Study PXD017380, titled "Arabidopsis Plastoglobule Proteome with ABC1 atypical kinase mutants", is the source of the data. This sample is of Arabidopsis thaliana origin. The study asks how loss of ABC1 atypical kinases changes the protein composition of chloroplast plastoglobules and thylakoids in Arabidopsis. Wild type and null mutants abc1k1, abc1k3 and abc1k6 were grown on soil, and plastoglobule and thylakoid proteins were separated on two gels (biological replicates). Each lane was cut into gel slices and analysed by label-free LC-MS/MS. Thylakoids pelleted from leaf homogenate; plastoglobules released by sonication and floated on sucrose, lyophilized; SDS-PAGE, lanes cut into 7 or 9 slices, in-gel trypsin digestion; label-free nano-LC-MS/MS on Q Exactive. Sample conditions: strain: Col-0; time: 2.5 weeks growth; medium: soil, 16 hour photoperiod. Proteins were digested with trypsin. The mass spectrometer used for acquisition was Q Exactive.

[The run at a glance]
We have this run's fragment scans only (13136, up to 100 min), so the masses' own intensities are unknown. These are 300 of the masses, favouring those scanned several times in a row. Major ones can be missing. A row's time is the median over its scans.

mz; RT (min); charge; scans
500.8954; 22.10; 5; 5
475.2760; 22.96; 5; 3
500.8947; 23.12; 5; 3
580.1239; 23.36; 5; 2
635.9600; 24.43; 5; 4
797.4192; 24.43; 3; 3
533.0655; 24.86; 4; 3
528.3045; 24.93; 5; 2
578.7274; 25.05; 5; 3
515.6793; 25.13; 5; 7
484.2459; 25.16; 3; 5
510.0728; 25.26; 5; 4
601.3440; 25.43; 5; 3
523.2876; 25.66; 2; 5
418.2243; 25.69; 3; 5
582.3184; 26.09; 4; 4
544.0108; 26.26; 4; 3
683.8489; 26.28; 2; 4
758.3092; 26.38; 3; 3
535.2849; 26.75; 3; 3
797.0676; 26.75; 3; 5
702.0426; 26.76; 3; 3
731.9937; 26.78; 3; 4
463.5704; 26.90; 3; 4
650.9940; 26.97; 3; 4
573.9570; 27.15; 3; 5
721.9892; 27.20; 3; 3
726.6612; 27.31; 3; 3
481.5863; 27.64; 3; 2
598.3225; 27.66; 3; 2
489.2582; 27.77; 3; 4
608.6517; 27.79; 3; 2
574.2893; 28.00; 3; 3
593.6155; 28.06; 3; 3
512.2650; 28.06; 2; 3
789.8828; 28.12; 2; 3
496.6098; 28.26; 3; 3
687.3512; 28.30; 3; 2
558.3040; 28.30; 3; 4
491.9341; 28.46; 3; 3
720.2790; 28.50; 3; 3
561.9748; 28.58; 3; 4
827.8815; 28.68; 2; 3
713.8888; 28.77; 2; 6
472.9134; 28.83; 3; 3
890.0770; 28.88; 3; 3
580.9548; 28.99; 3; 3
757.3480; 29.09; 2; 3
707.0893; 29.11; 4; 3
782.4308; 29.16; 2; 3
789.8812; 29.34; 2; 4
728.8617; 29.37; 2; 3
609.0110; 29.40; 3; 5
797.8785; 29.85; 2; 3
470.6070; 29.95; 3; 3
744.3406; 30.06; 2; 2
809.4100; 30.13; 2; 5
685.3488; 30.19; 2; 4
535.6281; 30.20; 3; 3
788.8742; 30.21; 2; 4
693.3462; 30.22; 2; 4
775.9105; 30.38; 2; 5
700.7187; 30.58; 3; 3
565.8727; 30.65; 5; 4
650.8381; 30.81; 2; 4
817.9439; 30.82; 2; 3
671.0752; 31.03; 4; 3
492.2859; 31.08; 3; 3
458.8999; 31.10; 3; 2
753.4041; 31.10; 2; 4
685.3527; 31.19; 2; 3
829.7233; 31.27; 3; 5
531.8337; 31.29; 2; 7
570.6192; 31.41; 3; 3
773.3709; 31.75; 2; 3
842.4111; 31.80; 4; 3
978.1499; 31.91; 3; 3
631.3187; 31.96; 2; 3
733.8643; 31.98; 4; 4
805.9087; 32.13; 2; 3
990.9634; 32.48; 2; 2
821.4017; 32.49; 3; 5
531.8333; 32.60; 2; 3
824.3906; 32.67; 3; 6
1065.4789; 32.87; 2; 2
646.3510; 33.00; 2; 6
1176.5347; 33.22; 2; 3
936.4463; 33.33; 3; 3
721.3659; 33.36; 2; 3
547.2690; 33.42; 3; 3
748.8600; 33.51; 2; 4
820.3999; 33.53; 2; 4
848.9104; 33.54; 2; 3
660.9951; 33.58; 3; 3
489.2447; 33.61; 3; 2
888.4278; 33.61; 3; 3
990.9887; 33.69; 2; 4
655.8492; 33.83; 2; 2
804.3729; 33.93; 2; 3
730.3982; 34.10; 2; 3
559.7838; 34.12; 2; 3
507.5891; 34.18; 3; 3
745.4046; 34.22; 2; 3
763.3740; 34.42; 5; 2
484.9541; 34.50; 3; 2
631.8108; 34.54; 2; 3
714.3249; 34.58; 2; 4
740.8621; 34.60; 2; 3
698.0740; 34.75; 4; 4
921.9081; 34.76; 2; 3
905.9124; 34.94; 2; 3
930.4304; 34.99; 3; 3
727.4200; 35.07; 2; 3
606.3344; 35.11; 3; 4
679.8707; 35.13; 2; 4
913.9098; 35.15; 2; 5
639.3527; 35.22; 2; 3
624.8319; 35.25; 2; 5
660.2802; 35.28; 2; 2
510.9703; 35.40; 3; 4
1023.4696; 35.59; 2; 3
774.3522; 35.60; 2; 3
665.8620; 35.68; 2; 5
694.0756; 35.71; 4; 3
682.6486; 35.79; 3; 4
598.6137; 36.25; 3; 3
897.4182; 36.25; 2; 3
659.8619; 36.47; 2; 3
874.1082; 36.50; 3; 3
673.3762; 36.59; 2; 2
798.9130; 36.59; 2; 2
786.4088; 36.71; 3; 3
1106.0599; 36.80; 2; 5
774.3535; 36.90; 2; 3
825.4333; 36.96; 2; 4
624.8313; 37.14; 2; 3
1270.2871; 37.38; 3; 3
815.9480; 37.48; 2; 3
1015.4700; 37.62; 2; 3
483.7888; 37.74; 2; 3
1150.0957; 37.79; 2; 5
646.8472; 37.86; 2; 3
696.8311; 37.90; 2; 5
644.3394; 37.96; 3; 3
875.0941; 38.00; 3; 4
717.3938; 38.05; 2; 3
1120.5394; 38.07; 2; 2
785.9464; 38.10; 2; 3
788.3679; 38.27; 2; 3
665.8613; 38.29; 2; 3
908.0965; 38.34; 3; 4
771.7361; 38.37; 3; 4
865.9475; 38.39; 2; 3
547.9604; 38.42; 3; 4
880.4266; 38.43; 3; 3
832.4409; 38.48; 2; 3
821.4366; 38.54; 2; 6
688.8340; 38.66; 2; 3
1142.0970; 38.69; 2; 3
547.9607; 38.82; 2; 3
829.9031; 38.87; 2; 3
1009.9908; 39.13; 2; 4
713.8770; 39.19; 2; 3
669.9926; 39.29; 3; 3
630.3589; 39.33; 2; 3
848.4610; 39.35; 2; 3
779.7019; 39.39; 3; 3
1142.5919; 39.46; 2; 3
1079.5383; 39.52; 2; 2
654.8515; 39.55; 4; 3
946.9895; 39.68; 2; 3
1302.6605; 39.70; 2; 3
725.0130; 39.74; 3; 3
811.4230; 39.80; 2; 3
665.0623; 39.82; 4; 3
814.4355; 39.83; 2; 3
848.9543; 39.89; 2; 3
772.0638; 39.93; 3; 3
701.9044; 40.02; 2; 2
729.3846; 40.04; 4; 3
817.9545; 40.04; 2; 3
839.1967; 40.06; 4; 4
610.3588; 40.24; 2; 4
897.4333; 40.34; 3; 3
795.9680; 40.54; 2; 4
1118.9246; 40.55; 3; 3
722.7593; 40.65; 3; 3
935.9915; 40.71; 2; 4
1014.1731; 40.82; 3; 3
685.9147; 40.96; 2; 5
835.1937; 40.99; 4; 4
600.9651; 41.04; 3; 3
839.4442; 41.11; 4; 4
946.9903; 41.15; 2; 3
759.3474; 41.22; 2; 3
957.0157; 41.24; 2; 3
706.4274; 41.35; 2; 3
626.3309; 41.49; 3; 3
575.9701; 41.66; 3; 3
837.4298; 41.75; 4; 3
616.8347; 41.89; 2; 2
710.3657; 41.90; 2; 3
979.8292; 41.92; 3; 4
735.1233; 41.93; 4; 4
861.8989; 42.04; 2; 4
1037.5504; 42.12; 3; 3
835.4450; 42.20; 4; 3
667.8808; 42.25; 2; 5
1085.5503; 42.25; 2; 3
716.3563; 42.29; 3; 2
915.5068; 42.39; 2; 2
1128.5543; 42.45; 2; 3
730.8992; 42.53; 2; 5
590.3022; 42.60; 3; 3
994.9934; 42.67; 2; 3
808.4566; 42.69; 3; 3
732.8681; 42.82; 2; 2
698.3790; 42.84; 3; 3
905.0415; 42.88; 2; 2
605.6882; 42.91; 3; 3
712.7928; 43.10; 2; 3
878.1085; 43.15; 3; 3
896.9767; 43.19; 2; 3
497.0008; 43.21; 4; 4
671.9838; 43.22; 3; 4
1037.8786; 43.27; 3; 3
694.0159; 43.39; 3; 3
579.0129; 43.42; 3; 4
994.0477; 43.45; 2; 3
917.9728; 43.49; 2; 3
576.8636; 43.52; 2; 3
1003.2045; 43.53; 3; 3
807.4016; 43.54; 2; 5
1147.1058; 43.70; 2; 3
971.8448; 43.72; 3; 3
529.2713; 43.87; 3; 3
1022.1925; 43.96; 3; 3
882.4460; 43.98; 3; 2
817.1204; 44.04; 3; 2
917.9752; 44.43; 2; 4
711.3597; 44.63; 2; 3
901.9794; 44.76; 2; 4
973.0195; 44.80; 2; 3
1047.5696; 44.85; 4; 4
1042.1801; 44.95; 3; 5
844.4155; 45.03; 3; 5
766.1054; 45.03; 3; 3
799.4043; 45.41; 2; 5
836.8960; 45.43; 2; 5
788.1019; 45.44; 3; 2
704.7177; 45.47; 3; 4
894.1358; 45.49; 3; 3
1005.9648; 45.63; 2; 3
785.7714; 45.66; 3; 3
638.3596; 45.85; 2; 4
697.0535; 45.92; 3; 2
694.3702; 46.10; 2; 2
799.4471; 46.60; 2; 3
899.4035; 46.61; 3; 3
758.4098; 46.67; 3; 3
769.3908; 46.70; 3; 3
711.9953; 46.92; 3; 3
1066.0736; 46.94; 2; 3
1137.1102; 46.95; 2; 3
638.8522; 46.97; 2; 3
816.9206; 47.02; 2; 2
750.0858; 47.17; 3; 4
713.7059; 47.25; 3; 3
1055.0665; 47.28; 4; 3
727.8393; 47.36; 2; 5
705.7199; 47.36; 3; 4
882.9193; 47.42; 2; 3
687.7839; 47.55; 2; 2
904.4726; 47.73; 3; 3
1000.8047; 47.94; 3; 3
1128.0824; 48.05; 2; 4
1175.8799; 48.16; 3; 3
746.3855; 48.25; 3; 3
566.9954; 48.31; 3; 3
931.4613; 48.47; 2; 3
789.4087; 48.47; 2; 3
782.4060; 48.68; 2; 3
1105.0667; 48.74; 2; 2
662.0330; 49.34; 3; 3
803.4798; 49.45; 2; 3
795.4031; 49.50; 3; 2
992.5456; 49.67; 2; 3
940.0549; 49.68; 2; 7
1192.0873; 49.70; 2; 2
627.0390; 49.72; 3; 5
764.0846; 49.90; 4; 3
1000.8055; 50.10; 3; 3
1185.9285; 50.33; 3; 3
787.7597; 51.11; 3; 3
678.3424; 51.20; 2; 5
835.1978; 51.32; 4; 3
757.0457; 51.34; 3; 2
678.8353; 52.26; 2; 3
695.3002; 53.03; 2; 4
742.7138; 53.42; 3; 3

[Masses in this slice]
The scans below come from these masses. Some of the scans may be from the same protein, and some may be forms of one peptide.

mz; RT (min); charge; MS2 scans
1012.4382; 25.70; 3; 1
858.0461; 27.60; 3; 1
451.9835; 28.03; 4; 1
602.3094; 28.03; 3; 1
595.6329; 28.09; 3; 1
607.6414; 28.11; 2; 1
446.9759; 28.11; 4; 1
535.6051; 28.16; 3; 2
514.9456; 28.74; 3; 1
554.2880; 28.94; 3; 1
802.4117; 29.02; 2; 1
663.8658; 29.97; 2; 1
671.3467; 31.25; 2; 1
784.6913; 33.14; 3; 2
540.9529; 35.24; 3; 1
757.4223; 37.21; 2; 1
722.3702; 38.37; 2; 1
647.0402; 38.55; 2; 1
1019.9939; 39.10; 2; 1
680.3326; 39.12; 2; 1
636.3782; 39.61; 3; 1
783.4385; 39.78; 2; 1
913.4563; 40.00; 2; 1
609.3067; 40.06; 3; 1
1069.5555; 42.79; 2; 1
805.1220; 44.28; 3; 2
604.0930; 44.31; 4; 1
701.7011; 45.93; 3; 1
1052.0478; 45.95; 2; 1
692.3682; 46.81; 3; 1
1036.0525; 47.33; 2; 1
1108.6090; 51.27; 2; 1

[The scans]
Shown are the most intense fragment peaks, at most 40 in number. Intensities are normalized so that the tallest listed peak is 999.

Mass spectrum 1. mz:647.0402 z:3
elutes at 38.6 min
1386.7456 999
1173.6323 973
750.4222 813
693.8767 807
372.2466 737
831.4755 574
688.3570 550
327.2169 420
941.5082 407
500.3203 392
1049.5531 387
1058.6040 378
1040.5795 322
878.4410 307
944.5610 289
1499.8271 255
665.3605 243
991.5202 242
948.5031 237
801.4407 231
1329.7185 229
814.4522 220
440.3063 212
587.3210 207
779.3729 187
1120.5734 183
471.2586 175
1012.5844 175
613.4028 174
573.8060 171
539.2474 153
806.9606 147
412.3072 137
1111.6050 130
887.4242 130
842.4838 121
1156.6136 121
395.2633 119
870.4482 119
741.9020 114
Proposed sequence: LAAAILGGVDNIW(diox)IKPGAK (probable)
Fragment assignments: 500.3203 y5; 613.4028 y6; 831.4755 y7; 944.5610 y8; 1058.6040 y9; 1173.6323 y10; 587.3210 y10 2+; 1329.7185 y12; 665.3605 y12 2+; 1386.7456 y13; 693.8767 y13 2+; 1499.8271 y14; 750.4222 y14 2+; 806.9606 y15 2+; 842.4838 y16 2+; 814.4522 y7-NH3; 1156.6136 y10-NH3; 741.9020 y14-NH3 2+

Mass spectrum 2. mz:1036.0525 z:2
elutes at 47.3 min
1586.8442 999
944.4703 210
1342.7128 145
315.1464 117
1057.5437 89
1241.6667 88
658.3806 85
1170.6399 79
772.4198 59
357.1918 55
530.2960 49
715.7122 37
Proposed sequence: GLWQPFTALLGDNPSIDVK (confident)
Fragment assignments: 658.3806 y6; 772.4198 y7; 944.4703 y9; 1057.5437 y10; 1170.6399 y11; 1241.6667 y12; 1342.7128 y13; 1586.8442 y15; 357.1918 b3; 315.1464 int(WQ); 530.2960 int(PFTAL)

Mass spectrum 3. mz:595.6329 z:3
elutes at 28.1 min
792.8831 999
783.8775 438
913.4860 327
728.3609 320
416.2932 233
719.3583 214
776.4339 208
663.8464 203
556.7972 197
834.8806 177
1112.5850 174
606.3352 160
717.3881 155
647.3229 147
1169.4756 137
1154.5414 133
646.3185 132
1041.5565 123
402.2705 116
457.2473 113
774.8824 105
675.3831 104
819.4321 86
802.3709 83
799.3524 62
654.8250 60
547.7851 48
Proposed sequence: SIEEDVAQHTSGDLRK (confident)
Fragment assignments: 416.2932 y3; 675.3831 y6; 776.4339 y7; 913.4860 y8; 457.2473 y8 2+; 1041.5565 y9; 1112.5850 y10; 556.7972 y10 2+; 606.3352 y11 2+; 663.8464 y12 2+; 728.3609 y13 2+; 792.8831 y14 2+; 547.7851 y10-H2O 2+; 654.8250 y12-H2O 2+; 719.3583 y13-H2O 2+; 783.8775 y14-H2O 2+

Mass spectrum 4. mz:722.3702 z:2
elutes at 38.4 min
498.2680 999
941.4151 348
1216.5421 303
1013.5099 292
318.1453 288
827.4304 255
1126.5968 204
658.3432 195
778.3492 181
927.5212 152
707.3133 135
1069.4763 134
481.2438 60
Proposed sequence: AVM(ox)LWTLDPPER (probable)
Fragment assignments: 498.2680 y4; 827.4304 y7; 1013.5099 y8; 1126.5968 y9; 318.1453 b3; 481.2438 y4-NH3

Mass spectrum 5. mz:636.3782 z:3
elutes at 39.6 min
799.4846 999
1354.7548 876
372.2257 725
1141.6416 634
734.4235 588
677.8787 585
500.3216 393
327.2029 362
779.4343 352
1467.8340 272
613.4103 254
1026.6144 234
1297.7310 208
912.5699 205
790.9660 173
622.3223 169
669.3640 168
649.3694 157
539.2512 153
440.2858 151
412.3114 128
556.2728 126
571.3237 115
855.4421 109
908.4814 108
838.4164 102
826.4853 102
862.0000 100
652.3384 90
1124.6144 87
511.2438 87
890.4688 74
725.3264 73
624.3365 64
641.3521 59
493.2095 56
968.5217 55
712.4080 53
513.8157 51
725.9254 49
Compared with scan 1, the neutral mass is about 31.99 Da lighter. The peaks in common include scan 1's y5 and y6. Moved by the same mass, divided by the ion's charge: scan 1's y7 to 799.4846, y8 to 912.5699, y9 to 1026.6144, y10 to 1141.6416, y10 2+ to 571.3237.
Proposed sequence: LAAAILGGVDNIWIKPGAK (confident)
Fragment assignments: 372.2257 y4; 500.3216 y5; 613.4103 y6; 799.4846 y7; 912.5699 y8; 1026.6144 y9; 513.8157 y9 2+; 1141.6416 y10; 571.3237 y10 2+; 1297.7310 y12; 649.3694 y12 2+; 1354.7548 y13; 677.8787 y13 2+; 1467.8340 y14; 734.4235 y14 2+; 790.9660 y15 2+; 826.4853 y16 2+; 862.0000 y17 2+; 327.2029 b4; 440.2858 b5; 1124.6144 y10-NH3; 669.3640 y13-NH3 2+

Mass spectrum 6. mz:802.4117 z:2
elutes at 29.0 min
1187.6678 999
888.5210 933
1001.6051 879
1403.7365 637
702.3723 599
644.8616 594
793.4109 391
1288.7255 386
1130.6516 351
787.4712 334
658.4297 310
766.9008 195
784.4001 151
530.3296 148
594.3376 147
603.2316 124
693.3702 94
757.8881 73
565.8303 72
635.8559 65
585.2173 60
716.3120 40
Proposed sequence: AEDTGELTEKEIIR (probable)
Fragment assignments: 530.3296 y4; 658.4297 y5; 787.4712 y6; 888.5210 y7; 1001.6051 y8; 1130.6516 y9; 565.8303 y9 2+; 1187.6678 y10; 594.3376 y10 2+; 1288.7255 y11; 644.8616 y11 2+; 1403.7365 y12; 702.3723 y12 2+; 766.9008 y13 2+; 603.2316 b6; 716.3120 b7; 635.8559 y11-H2O 2+; 693.3702 y12-H2O 2+; 757.8881 y13-H2O 2+; 585.2173 b6-H2O; 793.4109 p-H2O 2+

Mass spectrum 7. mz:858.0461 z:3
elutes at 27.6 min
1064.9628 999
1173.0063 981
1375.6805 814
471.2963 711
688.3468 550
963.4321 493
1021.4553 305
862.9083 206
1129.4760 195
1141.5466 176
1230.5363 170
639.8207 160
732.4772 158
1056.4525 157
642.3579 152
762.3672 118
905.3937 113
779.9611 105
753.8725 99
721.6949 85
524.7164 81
Proposed sequence: INSESDSDSDFPHENQQGNPGLGK (probable)
Fragment assignments: 471.2963 y5; 642.3579 y7; 1141.5466 y11; 639.8207 y12 2+; 1375.6805 y13; 688.3468 y13 2+; 862.9083 y16 2+; 1021.4553 y19 2+; 1064.9628 y20 2+; 1129.4760 y21 2+; 1173.0063 y22 2+; 1056.4525 y20-NH3 2+

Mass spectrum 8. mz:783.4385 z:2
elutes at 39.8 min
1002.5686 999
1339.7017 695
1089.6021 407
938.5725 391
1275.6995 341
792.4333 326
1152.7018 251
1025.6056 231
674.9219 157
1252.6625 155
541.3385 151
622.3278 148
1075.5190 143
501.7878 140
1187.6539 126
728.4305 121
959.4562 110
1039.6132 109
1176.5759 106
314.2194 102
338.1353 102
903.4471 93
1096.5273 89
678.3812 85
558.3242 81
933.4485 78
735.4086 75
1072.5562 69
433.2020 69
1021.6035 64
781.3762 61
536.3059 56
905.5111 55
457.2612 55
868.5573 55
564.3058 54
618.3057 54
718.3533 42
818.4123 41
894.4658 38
Proposed sequence: LISYSPLGLGM(ox)LTGK (confident)
Fragment assignments: 622.3278 y6; 735.4086 y7; 792.4333 y8; 905.5111 y9; 1002.5686 y10; 501.7878 y10 2+; 1089.6021 y11; 1252.6625 y12; 1339.7017 y13; 564.3058 b5; 558.3242 y6-CH4SO; 728.4305 y8-CH4SO; 938.5725 y10-CH4SO; 1025.6056 y11-CH4SO; 536.3059 y11-H2O 2+; 1275.6995 y13-CH4SO; 338.1353 int(SYS)

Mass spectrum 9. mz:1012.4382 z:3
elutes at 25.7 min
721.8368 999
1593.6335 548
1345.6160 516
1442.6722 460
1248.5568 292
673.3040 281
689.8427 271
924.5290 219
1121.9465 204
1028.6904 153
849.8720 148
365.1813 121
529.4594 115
Proposed sequence: NHLSDTEASSSTTM(ox)DPPPVQEM(ox)NTEER (possible)
Fragment assignments: 1248.5568 y10; 1345.6160 y11; 673.3040 y11 2+; 1442.6722 y12; 721.8368 y12 2+; 1593.6335 b15

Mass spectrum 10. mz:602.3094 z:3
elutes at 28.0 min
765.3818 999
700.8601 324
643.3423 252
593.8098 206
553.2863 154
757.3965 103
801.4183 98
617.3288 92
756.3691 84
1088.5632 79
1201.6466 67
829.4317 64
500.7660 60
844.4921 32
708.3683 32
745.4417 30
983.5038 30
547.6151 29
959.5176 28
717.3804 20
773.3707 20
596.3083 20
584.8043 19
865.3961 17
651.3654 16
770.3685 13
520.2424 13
Proposed sequence: FKEDVWSRPGGGGGISR (probable)
Fragment assignments: 757.3965 y9; 500.7660 y11 2+; 593.8098 y12 2+; 643.3423 y13 2+; 700.8601 y14 2+; 765.3818 y15 2+; 829.4317 y16 2+; 553.2863 y16 3+; 520.2424 b4; 983.5038 y11-NH3; 584.8043 y12-H2O 2+; 756.3691 y15-H2O 2+; 596.3083 p-H2O 3+

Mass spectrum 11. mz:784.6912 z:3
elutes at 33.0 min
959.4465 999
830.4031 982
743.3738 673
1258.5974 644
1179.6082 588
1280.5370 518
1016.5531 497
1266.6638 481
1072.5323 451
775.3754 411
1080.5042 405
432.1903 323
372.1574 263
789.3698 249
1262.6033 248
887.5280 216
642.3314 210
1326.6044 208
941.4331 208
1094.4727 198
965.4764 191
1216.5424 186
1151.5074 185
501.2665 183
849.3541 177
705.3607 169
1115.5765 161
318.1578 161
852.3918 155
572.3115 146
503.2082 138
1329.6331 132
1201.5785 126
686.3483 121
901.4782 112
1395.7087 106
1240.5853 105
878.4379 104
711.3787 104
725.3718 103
Proposed sequence: unassigned

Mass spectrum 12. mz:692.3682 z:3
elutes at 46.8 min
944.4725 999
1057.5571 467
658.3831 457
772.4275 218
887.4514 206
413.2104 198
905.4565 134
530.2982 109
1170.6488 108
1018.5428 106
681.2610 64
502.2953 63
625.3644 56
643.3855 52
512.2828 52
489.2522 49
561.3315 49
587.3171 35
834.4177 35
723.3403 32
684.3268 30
Relative to scan 2, the neutral mass is about 3.99 Da heavier. Recurring here: that scan's y6, y7, y9, y10 and y11.
Proposed sequence: GLW(kyn)QPFTALLGDNPSIDVK (probable)
Fragment assignments: 561.3315 y5; 658.3831 y6; 772.4275 y7; 887.4514 y8; 944.4725 y9; 1057.5571 y10; 1170.6488 y11; 489.2522 b4; 834.4177 b7; 905.4565 b8; 1018.5428 b9; 530.2982 int(PFTAL); 643.3855 int(PFTALL)

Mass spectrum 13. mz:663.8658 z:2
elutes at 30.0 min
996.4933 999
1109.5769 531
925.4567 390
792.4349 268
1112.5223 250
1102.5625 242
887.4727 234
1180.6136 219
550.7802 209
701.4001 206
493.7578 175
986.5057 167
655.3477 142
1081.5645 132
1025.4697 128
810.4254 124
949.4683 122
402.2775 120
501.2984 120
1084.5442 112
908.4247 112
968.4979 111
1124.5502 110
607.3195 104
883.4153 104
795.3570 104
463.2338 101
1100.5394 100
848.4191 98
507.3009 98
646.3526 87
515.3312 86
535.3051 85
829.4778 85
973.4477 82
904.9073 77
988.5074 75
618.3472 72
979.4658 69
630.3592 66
Proposed sequence: LLNH(cam)GFADAIAK (likely)
Fragment assignments: 402.2775 y4; 792.4349 y8; 986.5057 y9; 493.7578 y9 2+; 1100.5394 y10; 550.7802 y10 2+; 607.3195 y11 2+; 535.3051 b4; 810.4254 b7; 925.4567 b8; 463.2338 b8 2+; 996.4933 b9; 1109.5769 b10; 1180.6136 b11; 968.4979 y9-H2O; 908.4247 b8-NH3; 979.4658 b9-NH3; 655.3477 p-NH3 2+

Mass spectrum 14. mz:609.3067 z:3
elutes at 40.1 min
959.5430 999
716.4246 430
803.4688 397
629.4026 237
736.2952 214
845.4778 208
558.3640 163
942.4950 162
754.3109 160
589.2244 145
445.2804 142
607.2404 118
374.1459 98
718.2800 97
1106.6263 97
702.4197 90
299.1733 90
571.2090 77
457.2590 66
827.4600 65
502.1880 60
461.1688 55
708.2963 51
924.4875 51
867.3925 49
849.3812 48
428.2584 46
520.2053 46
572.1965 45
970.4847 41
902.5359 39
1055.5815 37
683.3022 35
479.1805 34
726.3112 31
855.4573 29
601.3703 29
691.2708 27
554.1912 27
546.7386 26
Proposed sequence: QFDESFINESAINAIK (confident)
Fragment assignments: 445.2804 y4; 558.3640 y5; 629.4026 y6; 845.4778 y8; 520.2053 b4; 607.2404 b5; 754.3109 b6; 867.3925 b7; 827.4600 y8-H2O; 942.4950 y9-NH3; 1055.5815 y10-NH3; 589.2244 b5-H2O; 736.2952 b6-H2O; 849.3812 b7-H2O; 726.3112 a6; 299.1733 int(AIN); 479.1805 int(FDES)

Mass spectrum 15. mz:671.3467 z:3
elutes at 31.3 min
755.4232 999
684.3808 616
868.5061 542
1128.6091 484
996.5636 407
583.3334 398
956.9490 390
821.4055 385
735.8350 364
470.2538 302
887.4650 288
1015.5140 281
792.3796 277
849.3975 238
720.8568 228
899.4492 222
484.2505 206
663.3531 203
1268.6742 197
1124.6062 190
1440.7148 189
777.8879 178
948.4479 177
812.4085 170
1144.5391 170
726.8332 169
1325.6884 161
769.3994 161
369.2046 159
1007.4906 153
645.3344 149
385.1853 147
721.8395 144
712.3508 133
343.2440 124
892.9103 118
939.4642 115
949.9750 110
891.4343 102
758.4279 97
Proposed sequence: ITGVSNN(deam)GGSQQLATLTGHR (probable)
Fragment assignments: 369.2046 y3; 470.2538 y4; 583.3334 y5; 684.3808 y6; 755.4232 y7; 868.5061 y8; 996.5636 y9; 1268.6742 y12; 1325.6884 y13; 663.3531 y13 2+; 1440.7148 y14; 720.8568 y14 2+; 777.8879 y15 2+; 821.4055 y16 2+; 899.4492 y18 2+; 949.9750 y19 2+; 1144.5391 b12; 712.3508 y14-NH3 2+; 812.4085 y16-H2O 2+

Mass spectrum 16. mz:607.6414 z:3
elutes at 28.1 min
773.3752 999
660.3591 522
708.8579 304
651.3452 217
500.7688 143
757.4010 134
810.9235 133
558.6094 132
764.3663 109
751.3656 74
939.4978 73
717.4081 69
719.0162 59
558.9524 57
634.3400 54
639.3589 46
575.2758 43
Proposed sequence: FKEDVW(ox)SRPGGGGGISR (unlikely)
Fragment assignments: 757.4010 y9; 500.7688 y11 2+; 651.3452 y13 2+; 708.8579 y14 2+; 773.3752 y15 2+; 764.3663 y15-H2O 2+

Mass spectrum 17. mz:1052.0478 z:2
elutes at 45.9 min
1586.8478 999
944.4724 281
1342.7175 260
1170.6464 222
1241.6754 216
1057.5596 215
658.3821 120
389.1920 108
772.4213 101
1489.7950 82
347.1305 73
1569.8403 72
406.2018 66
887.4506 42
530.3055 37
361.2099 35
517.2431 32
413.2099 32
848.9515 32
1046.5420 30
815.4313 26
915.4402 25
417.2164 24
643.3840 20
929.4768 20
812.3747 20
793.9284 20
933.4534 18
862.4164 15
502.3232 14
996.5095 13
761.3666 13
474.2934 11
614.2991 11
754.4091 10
Against scan 2, this peptide measures about 31.99 Da heavier. Shared peaks include that scan's y6, y7, y9, y10, y11, y12, y13 and y15.
Proposed sequence: GLW(diox)QPFTALLGDNPSIDVK (probable)
Fragment assignments: 361.2099 y3; 474.2934 y4; 658.3821 y6; 772.4213 y7; 887.4506 y8; 944.4724 y9; 1057.5596 y10; 1170.6464 y11; 1241.6754 y12; 1342.7175 y13; 1489.7950 y14; 1586.8478 y15; 793.9284 y15 2+; 517.2431 b4; 614.2991 b5; 761.3666 b6; 862.4164 b7; 933.4534 b8; 1046.5420 b9; 754.4091 y7-H2O; 1569.8403 y15-NH3; 848.9515 y16-H2O 2+; 915.4402 b8-H2O; 417.2164 int(PFTA); 643.3840 int(PFTALL)

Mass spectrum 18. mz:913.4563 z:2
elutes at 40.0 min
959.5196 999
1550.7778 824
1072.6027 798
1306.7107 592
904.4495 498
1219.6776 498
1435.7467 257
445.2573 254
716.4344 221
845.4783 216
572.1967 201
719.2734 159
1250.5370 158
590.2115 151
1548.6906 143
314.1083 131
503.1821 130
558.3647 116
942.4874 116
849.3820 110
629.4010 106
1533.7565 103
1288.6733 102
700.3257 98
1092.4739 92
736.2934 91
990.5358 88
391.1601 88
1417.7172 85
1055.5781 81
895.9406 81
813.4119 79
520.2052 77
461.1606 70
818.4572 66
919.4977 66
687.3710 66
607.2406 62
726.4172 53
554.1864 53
The same neutral mass as scan 14, in a different charge state and at about the same time. Shared peaks include that scan's b4, b5, y5, y6 and y8.
Proposed sequence: QFDESFINESAINAIK (confident)
Fragment assignments: 558.3647 y5; 629.4010 y6; 716.4344 y7; 845.4783 y8; 959.5196 y9; 1072.6027 y10; 1219.6776 y11; 1306.7107 y12; 1435.7467 y13; 1550.7778 y14; 391.1601 b3; 520.2052 b4; 607.2406 b5; 942.4874 y9-NH3; 1055.5781 y10-NH3; 1417.7172 y13-H2O; 1533.7565 y14-NH3; 503.1821 b4-NH3; 590.2115 b5-NH3; 736.2934 b6-H2O; 849.3820 b7-H2O; 1092.4739 b9-H2O; 1250.5370 b11-H2O; 1548.6906 b14-H2O; 904.4495 p-H2O 2+

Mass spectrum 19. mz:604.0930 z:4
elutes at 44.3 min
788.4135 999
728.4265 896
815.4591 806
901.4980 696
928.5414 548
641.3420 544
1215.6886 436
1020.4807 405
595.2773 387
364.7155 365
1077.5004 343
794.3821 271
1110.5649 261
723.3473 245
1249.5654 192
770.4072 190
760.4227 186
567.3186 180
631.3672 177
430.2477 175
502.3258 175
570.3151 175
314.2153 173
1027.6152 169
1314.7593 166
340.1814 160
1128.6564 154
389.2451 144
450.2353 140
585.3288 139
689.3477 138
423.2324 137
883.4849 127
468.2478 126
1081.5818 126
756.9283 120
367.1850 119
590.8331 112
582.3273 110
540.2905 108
Proposed sequence: FHSVVAFLPTVSTVLSPEIIEK (confident)
Fragment assignments: 389.2451 y3; 502.3258 y4; 631.3672 y5; 728.4265 y6; 364.7155 y6 2+; 815.4591 y7; 928.5414 y8; 1027.6152 y9; 1128.6564 y10; 1215.6886 y11; 1314.7593 y12; 756.9283 y14 2+; 641.3420 b6; 788.4135 b7; 901.4980 b8; 770.4072 b7-H2O; 883.4849 b8-H2O; 1081.5818 b10-H2O; 590.8331 b11-H2O 2+; 760.4227 a7; 585.3288 int(PTVSTV)

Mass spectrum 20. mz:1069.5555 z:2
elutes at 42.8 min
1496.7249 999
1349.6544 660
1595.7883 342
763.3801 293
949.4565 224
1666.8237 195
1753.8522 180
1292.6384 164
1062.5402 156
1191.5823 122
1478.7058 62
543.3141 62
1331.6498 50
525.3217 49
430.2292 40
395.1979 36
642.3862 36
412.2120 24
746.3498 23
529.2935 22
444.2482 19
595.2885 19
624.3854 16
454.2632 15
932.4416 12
Proposed sequence: VIATSAVFGTEIWPAAEYGR (confident)
Fragment assignments: 395.1979 y3; 595.2885 y5; 763.3801 y7; 949.4565 y8; 1062.5402 y9; 1191.5823 y10; 1292.6384 y11; 1349.6544 y12; 1496.7249 y13; 1595.7883 y14; 1666.8237 y15; 1753.8522 y16; 543.3141 b6; 642.3862 b7; 746.3498 y7-NH3; 932.4416 y8-NH3; 1331.6498 y12-H2O; 1478.7058 y13-H2O; 454.2632 b5-H2O

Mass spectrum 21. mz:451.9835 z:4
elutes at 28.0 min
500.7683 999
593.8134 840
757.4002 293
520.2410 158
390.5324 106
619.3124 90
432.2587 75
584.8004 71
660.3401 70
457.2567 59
The same neutral mass as scan 10, in a different charge state and at about the same time. The peaks in common include that scan's b4, y9, y11 2+ and y12 2+.
Proposed sequence: FKEDVWSRPGGGGGISR (probable)
Fragment assignments: 432.2587 y4; 660.3401 y8; 757.4002 y9; 457.2567 y10 2+; 500.7683 y11 2+; 593.8134 y12 2+; 520.2410 b4; 619.3124 b5; 584.8004 y12-H2O 2+

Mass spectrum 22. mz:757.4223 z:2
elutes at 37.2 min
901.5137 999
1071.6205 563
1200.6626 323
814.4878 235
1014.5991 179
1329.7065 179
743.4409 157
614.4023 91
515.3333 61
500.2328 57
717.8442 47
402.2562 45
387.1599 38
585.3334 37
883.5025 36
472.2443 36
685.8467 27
Proposed sequence: LAEEGISAEVINLR (probable)
Fragment assignments: 515.3333 y4; 614.4023 y5; 743.4409 y6; 814.4878 y7; 901.5137 y8; 1014.5991 y9; 1071.6205 y10; 1200.6626 y11; 1329.7065 y12; 500.2328 b5; 883.5025 y8-H2O; 472.2443 a5

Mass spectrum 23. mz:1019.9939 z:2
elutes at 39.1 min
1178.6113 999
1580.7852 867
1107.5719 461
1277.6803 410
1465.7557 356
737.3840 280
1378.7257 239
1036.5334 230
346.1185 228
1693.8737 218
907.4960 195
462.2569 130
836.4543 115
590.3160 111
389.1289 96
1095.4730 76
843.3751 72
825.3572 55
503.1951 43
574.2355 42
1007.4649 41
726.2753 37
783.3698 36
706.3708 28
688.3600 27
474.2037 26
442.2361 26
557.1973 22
Proposed sequence: ANC(cam)IDSTVAAEAVFQSEVK (confident)
Fragment assignments: 462.2569 y4; 590.3160 y5; 737.3840 y6; 836.4543 y7; 907.4960 y8; 1036.5334 y9; 1107.5719 y10; 1178.6113 y11; 1277.6803 y12; 1378.7257 y13; 1465.7557 y14; 1580.7852 y15; 1693.8737 y16; 346.1185 b3; 574.2355 b5; 843.3751 b8-H2O; 503.1951 int(NC(cam)ID)

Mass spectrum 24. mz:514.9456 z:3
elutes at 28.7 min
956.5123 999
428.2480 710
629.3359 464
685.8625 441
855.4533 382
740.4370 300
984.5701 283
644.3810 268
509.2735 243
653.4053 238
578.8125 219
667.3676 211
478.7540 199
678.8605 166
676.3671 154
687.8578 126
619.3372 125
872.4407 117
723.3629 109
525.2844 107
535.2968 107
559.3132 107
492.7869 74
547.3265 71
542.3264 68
Proposed sequence: WVTSITDSPKPPSK (confident)
Fragment assignments: 428.2480 y4; 653.4053 y6; 740.4370 y7; 855.4533 y8; 956.5123 y9; 478.7540 y9 2+; 535.2968 y10 2+; 578.8125 y11 2+; 629.3359 y12 2+; 678.8605 y13 2+; 509.2735 p-NH3 3+

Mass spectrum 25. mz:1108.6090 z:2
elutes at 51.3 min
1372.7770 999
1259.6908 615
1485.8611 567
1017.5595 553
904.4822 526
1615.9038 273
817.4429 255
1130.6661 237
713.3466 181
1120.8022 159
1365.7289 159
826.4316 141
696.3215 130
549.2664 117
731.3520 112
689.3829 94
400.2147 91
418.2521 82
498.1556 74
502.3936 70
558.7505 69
Proposed sequence: QASITTELIEIISGASALEAAK (probable)
Fragment assignments: 689.3829 y7; 817.4429 y9; 904.4822 y10; 1017.5595 y11; 1259.6908 y13; 1372.7770 y14; 1485.8611 y15; 400.2147 b4; 731.3520 b7; 713.3466 b7-H2O; 826.4316 b8-H2O

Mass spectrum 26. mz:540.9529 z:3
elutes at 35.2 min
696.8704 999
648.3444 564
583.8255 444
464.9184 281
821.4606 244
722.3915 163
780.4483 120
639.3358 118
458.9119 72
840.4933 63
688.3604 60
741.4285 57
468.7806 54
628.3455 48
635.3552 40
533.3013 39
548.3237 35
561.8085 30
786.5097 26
Proposed sequence: EVPETERPFTFLR (confident)
Fragment assignments: 780.4483 y6; 468.7806 y7 2+; 533.3013 y8 2+; 583.8255 y9 2+; 648.3444 y10 2+; 696.8704 y11 2+; 464.9184 y11 3+; 639.3358 y10-H2O 2+; 688.3604 y11-NH3 2+

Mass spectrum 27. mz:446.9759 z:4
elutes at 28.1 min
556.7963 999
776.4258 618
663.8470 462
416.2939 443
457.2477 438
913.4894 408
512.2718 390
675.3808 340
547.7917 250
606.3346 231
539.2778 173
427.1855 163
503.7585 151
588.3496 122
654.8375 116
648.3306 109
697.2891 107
Same neutral mass as scan 3, at another charge and at about the same time. The peaks in common include that scan's y6, y7, y8, y8 2+, y10 2+, y11 2+ and y12 2+.
Proposed sequence: SIEEDVAQHTSGDLRK (confident)
Fragment assignments: 588.3496 y5; 675.3808 y6; 776.4258 y7; 913.4894 y8; 457.2477 y8 2+; 556.7963 y10 2+; 606.3346 y11 2+; 663.8470 y12 2+; 512.2718 y9-H2O 2+; 547.7917 y10-H2O 2+; 654.8375 y12-H2O 2+

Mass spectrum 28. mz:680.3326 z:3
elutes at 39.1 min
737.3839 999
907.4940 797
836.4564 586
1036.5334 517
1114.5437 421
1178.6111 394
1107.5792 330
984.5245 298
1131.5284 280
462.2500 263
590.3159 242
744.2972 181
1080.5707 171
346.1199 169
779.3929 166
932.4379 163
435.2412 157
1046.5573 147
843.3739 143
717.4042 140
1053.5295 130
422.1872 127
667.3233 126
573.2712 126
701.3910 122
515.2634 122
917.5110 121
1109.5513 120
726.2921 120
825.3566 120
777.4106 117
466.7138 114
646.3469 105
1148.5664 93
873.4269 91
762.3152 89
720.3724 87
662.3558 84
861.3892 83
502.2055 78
Same neutral mass as scan 23, in a different charge state and at about the same time. Shared peaks include scan 23's y4, y5, y6, y7, y8, y9, y10 and y11.
Proposed sequence: ANC(cam)IDSTVAAEAVFQSEVK (confident)
Fragment assignments: 462.2500 y4; 590.3159 y5; 737.3839 y6; 836.4564 y7; 907.4940 y8; 1036.5334 y9; 1107.5792 y10; 1178.6111 y11; 346.1199 b3; 762.3152 b7; 861.3892 b8; 932.4379 b9; 720.3724 y6-NH3; 744.2972 b7-H2O; 843.3739 b8-H2O

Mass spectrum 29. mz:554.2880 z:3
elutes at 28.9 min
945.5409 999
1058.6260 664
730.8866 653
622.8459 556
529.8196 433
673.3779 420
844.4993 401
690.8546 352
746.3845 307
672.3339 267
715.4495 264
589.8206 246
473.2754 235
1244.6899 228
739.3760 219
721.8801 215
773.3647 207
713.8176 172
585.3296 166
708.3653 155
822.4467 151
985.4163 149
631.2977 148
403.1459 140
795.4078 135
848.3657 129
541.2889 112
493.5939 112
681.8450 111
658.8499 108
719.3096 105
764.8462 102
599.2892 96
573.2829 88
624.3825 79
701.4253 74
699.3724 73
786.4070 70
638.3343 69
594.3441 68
Relative to scan 6, the neutral mass is about 57.03 Da heavier. Moved by the same mass, divided by the ion's charge: scan 6's y5 to 715.4495, y6 to 844.4993, y7 to 945.5409, y8 to 1058.6260, y9 2+ to 594.3441.
Proposed sequence: AEDTGELTEK(cam)EIIR (likely) / AEDTGELTEKE(cam)IIR (unlikely)
Fragment assignments (top candidate): 715.4495 y5; 844.4993 y6; 945.5409 y7; 473.2754 y7 2+; 1058.6260 y8; 529.8196 y8 2+; 594.3441 y9 2+; 1244.6899 y10; 622.8459 y10 2+; 673.3779 y11 2+; 730.8866 y12 2+; 795.4078 y13 2+; 585.3296 y9-H2O 2+; 721.8801 y12-H2O 2+; 786.4070 y13-H2O 2+; 403.1459 int(EDTG)

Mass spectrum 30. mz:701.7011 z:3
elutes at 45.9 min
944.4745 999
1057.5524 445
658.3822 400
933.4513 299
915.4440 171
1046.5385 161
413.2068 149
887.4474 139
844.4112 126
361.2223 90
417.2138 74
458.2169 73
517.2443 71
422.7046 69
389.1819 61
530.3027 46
Proposed sequence: GLW(diox)QPFTALLGDNPSIDVK (possible)
Fragment assignments: 658.3822 y6; 887.4474 y8; 944.4745 y9; 1057.5524 y10; 389.1819 b3; 517.2443 b4; 933.4513 b8; 1046.5385 b9; 844.4112 b7-H2O; 915.4440 b8-H2O; 413.2068 int(PSID); 417.2138 int(PFTA); 530.3027 int(PFTAL)

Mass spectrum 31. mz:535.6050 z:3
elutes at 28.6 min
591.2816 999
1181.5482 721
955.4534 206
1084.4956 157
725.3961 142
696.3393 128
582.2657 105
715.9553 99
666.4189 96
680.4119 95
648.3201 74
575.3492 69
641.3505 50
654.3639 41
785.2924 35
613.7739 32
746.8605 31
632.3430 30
Proposed sequence: NVPLPEDDAEQLHK (probable)
Fragment assignments: 654.3639 y5; 725.3961 y6; 955.4534 y8; 1084.4956 y9; 1181.5482 y10; 591.2816 y10 2+; 696.3393 y12 2+; 582.2657 y10-H2O 2+; 632.3430 b6-H2O

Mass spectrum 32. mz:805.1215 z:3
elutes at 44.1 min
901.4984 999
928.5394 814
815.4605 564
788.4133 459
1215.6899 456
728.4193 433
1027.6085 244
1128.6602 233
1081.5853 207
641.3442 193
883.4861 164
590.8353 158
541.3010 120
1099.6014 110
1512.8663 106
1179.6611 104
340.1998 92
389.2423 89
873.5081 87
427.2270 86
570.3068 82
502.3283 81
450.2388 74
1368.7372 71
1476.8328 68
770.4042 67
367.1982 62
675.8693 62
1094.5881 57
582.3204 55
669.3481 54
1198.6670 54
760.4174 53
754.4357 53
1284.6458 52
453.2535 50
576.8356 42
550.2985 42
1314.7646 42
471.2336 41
Same neutral mass as scan 19, in a different charge state and at about the same time. Recurring here: that scan's y4, y6, y7, y8, y9, y10, y11 and y12.
Proposed sequence: FHSVVAFLPTVSTVLSPEIIEK (confident)
Fragment assignments: 389.2423 y3; 502.3283 y4; 728.4193 y6; 815.4605 y7; 928.5394 y8; 1027.6085 y9; 1128.6602 y10; 1215.6899 y11; 1314.7646 y12; 1512.8663 y14; 471.2336 b4; 570.3068 b5; 641.3442 b6; 788.4133 b7; 901.4984 b8; 1099.6014 b10; 550.2985 b10 2+; 1198.6670 b11; 770.4042 b7-H2O; 883.4861 b8-H2O; 1081.5853 b10-H2O; 541.3010 b10-H2O 2+; 590.8353 b11-H2O 2+; 1368.7372 b13-H2O; 760.4174 a7; 873.5081 a8; 582.3204 int(PEIIE)

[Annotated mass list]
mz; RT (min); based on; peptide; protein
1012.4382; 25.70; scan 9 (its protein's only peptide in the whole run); NHLSDTEASSSTTM(ox)DPPPVQEM(ox)NTEER (uncertain); hypothetical protein (A0A178VV31), if the peptide is right (rests on one peptide)
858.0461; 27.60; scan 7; INSESDSDSDFPHENQQGNPGLGK; MEX1
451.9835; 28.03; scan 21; FKEDVWSRPGGGGGISR; CPX1 (or a close relative)
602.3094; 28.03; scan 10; FKEDVWSRPGGGGGISR; CPX1 (or a close relative)
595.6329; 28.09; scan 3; SIEEDVAQHTSGDLRK; ANN2
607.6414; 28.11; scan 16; FKEDVW(ox)SRPGGGGGISR (only a guess); CPX1 (or a close relative), if the peptide is right
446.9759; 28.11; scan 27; SIEEDVAQHTSGDLRK; ANN2
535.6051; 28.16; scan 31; NVPLPEDDAEQLHK; ANN2
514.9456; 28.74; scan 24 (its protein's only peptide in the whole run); WVTSITDSPKPPSK; PGL2 (rests on one peptide)
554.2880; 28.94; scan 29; AEDTGELTEK(cam)EIIR (uncertain); MET1, if the peptide is right
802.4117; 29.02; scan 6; AEDTGELTEKEIIR; MET1
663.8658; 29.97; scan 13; LLNH(cam)GFADAIAK (uncertain); TPT, if the peptide is right
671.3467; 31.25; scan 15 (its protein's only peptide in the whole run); ITGVSNN(deam)GGSQQLATLTGHR; SEC13B (rests on one peptide)
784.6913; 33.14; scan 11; unlabelled; -
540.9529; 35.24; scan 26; EVPETERPFTFLR; CPX1 (or a close relative)
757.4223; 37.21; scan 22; LAEEGISAEVINLR; PDH2
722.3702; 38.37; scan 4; AVM(ox)LWTLDPPER; ANN2
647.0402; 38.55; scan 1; LAAAILGGVDNIW(diox)IKPGAK; FIB1 (or a close relative)
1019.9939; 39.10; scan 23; ANC(cam)IDSTVAAEAVFQSEVK; FIB1
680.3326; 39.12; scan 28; ANC(cam)IDSTVAAEAVFQSEVK; FIB1
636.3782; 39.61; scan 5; LAAAILGGVDNIWIKPGAK; FIB1 (or a close relative)
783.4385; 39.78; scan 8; LISYSPLGLGM(ox)LTGK; PLR1
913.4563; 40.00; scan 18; QFDESFINESAINAIK; MET1
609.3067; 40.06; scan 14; QFDESFINESAINAIK; MET1
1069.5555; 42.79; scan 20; VIATSAVFGTEIWPAAEYGR; MET1
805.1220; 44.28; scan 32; FHSVVAFLPTVSTVLSPEIIEK; ATPC
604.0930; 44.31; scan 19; FHSVVAFLPTVSTVLSPEIIEK; ATPC
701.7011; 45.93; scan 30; GLW(diox)QPFTALLGDNPSIDVK (only a guess); ATPC, if the peptide is right
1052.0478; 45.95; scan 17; GLW(diox)QPFTALLGDNPSIDVK; ATPC
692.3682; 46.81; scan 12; GLW(kyn)QPFTALLGDNPSIDVK; ATPC
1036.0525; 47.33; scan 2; GLWQPFTALLGDNPSIDVK; ATPC
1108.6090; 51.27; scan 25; QASITTELIEIISGASALEAAK; ATPC

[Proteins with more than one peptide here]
- Scans 1, 5, 23 and 28: 2 peptides of rRNA 2'-O-methyltransferase fibrillarin 1 (FIB1, Q9FEF8). These scans cover residues 128-146 and 250-268 of its 308 residues. 1 of the peptides could also come from a close relative.
- Scans 2, 12, 17, 19, 25 and 32: 3 peptides of ATP synthase subunit gamma, mitochondrial (ATPC, Q96250). These scans cover residues 85-103, 203-224 and 304-325 of its 325 residues. Scan 30 may belong here too.
- Scans 3, 4, 27 and 31: 3 peptides of Annexin D2 (ANN2, Q9XEE2). These scans cover residues 9-22, 76-87 and 132-147 of its 317 residues.
- Scans 6, 14, 18 and 20: 3 peptides of Protein MET1, chloroplastic (MET1, Q94BS2). These scans cover residues 132-151, 174-187 and 312-327 of its 335 residues. Scan 29 may belong here too.
- Scans 10, 21 and 26: 2 peptides of Coproporphyrinogen-III oxidase 1, chloroplastic (CPX1, Q9LR75). These scans cover residues 54-66 and 108-124 of its 386 residues. Each could also come from a close relative. Scan 16 may belong here too.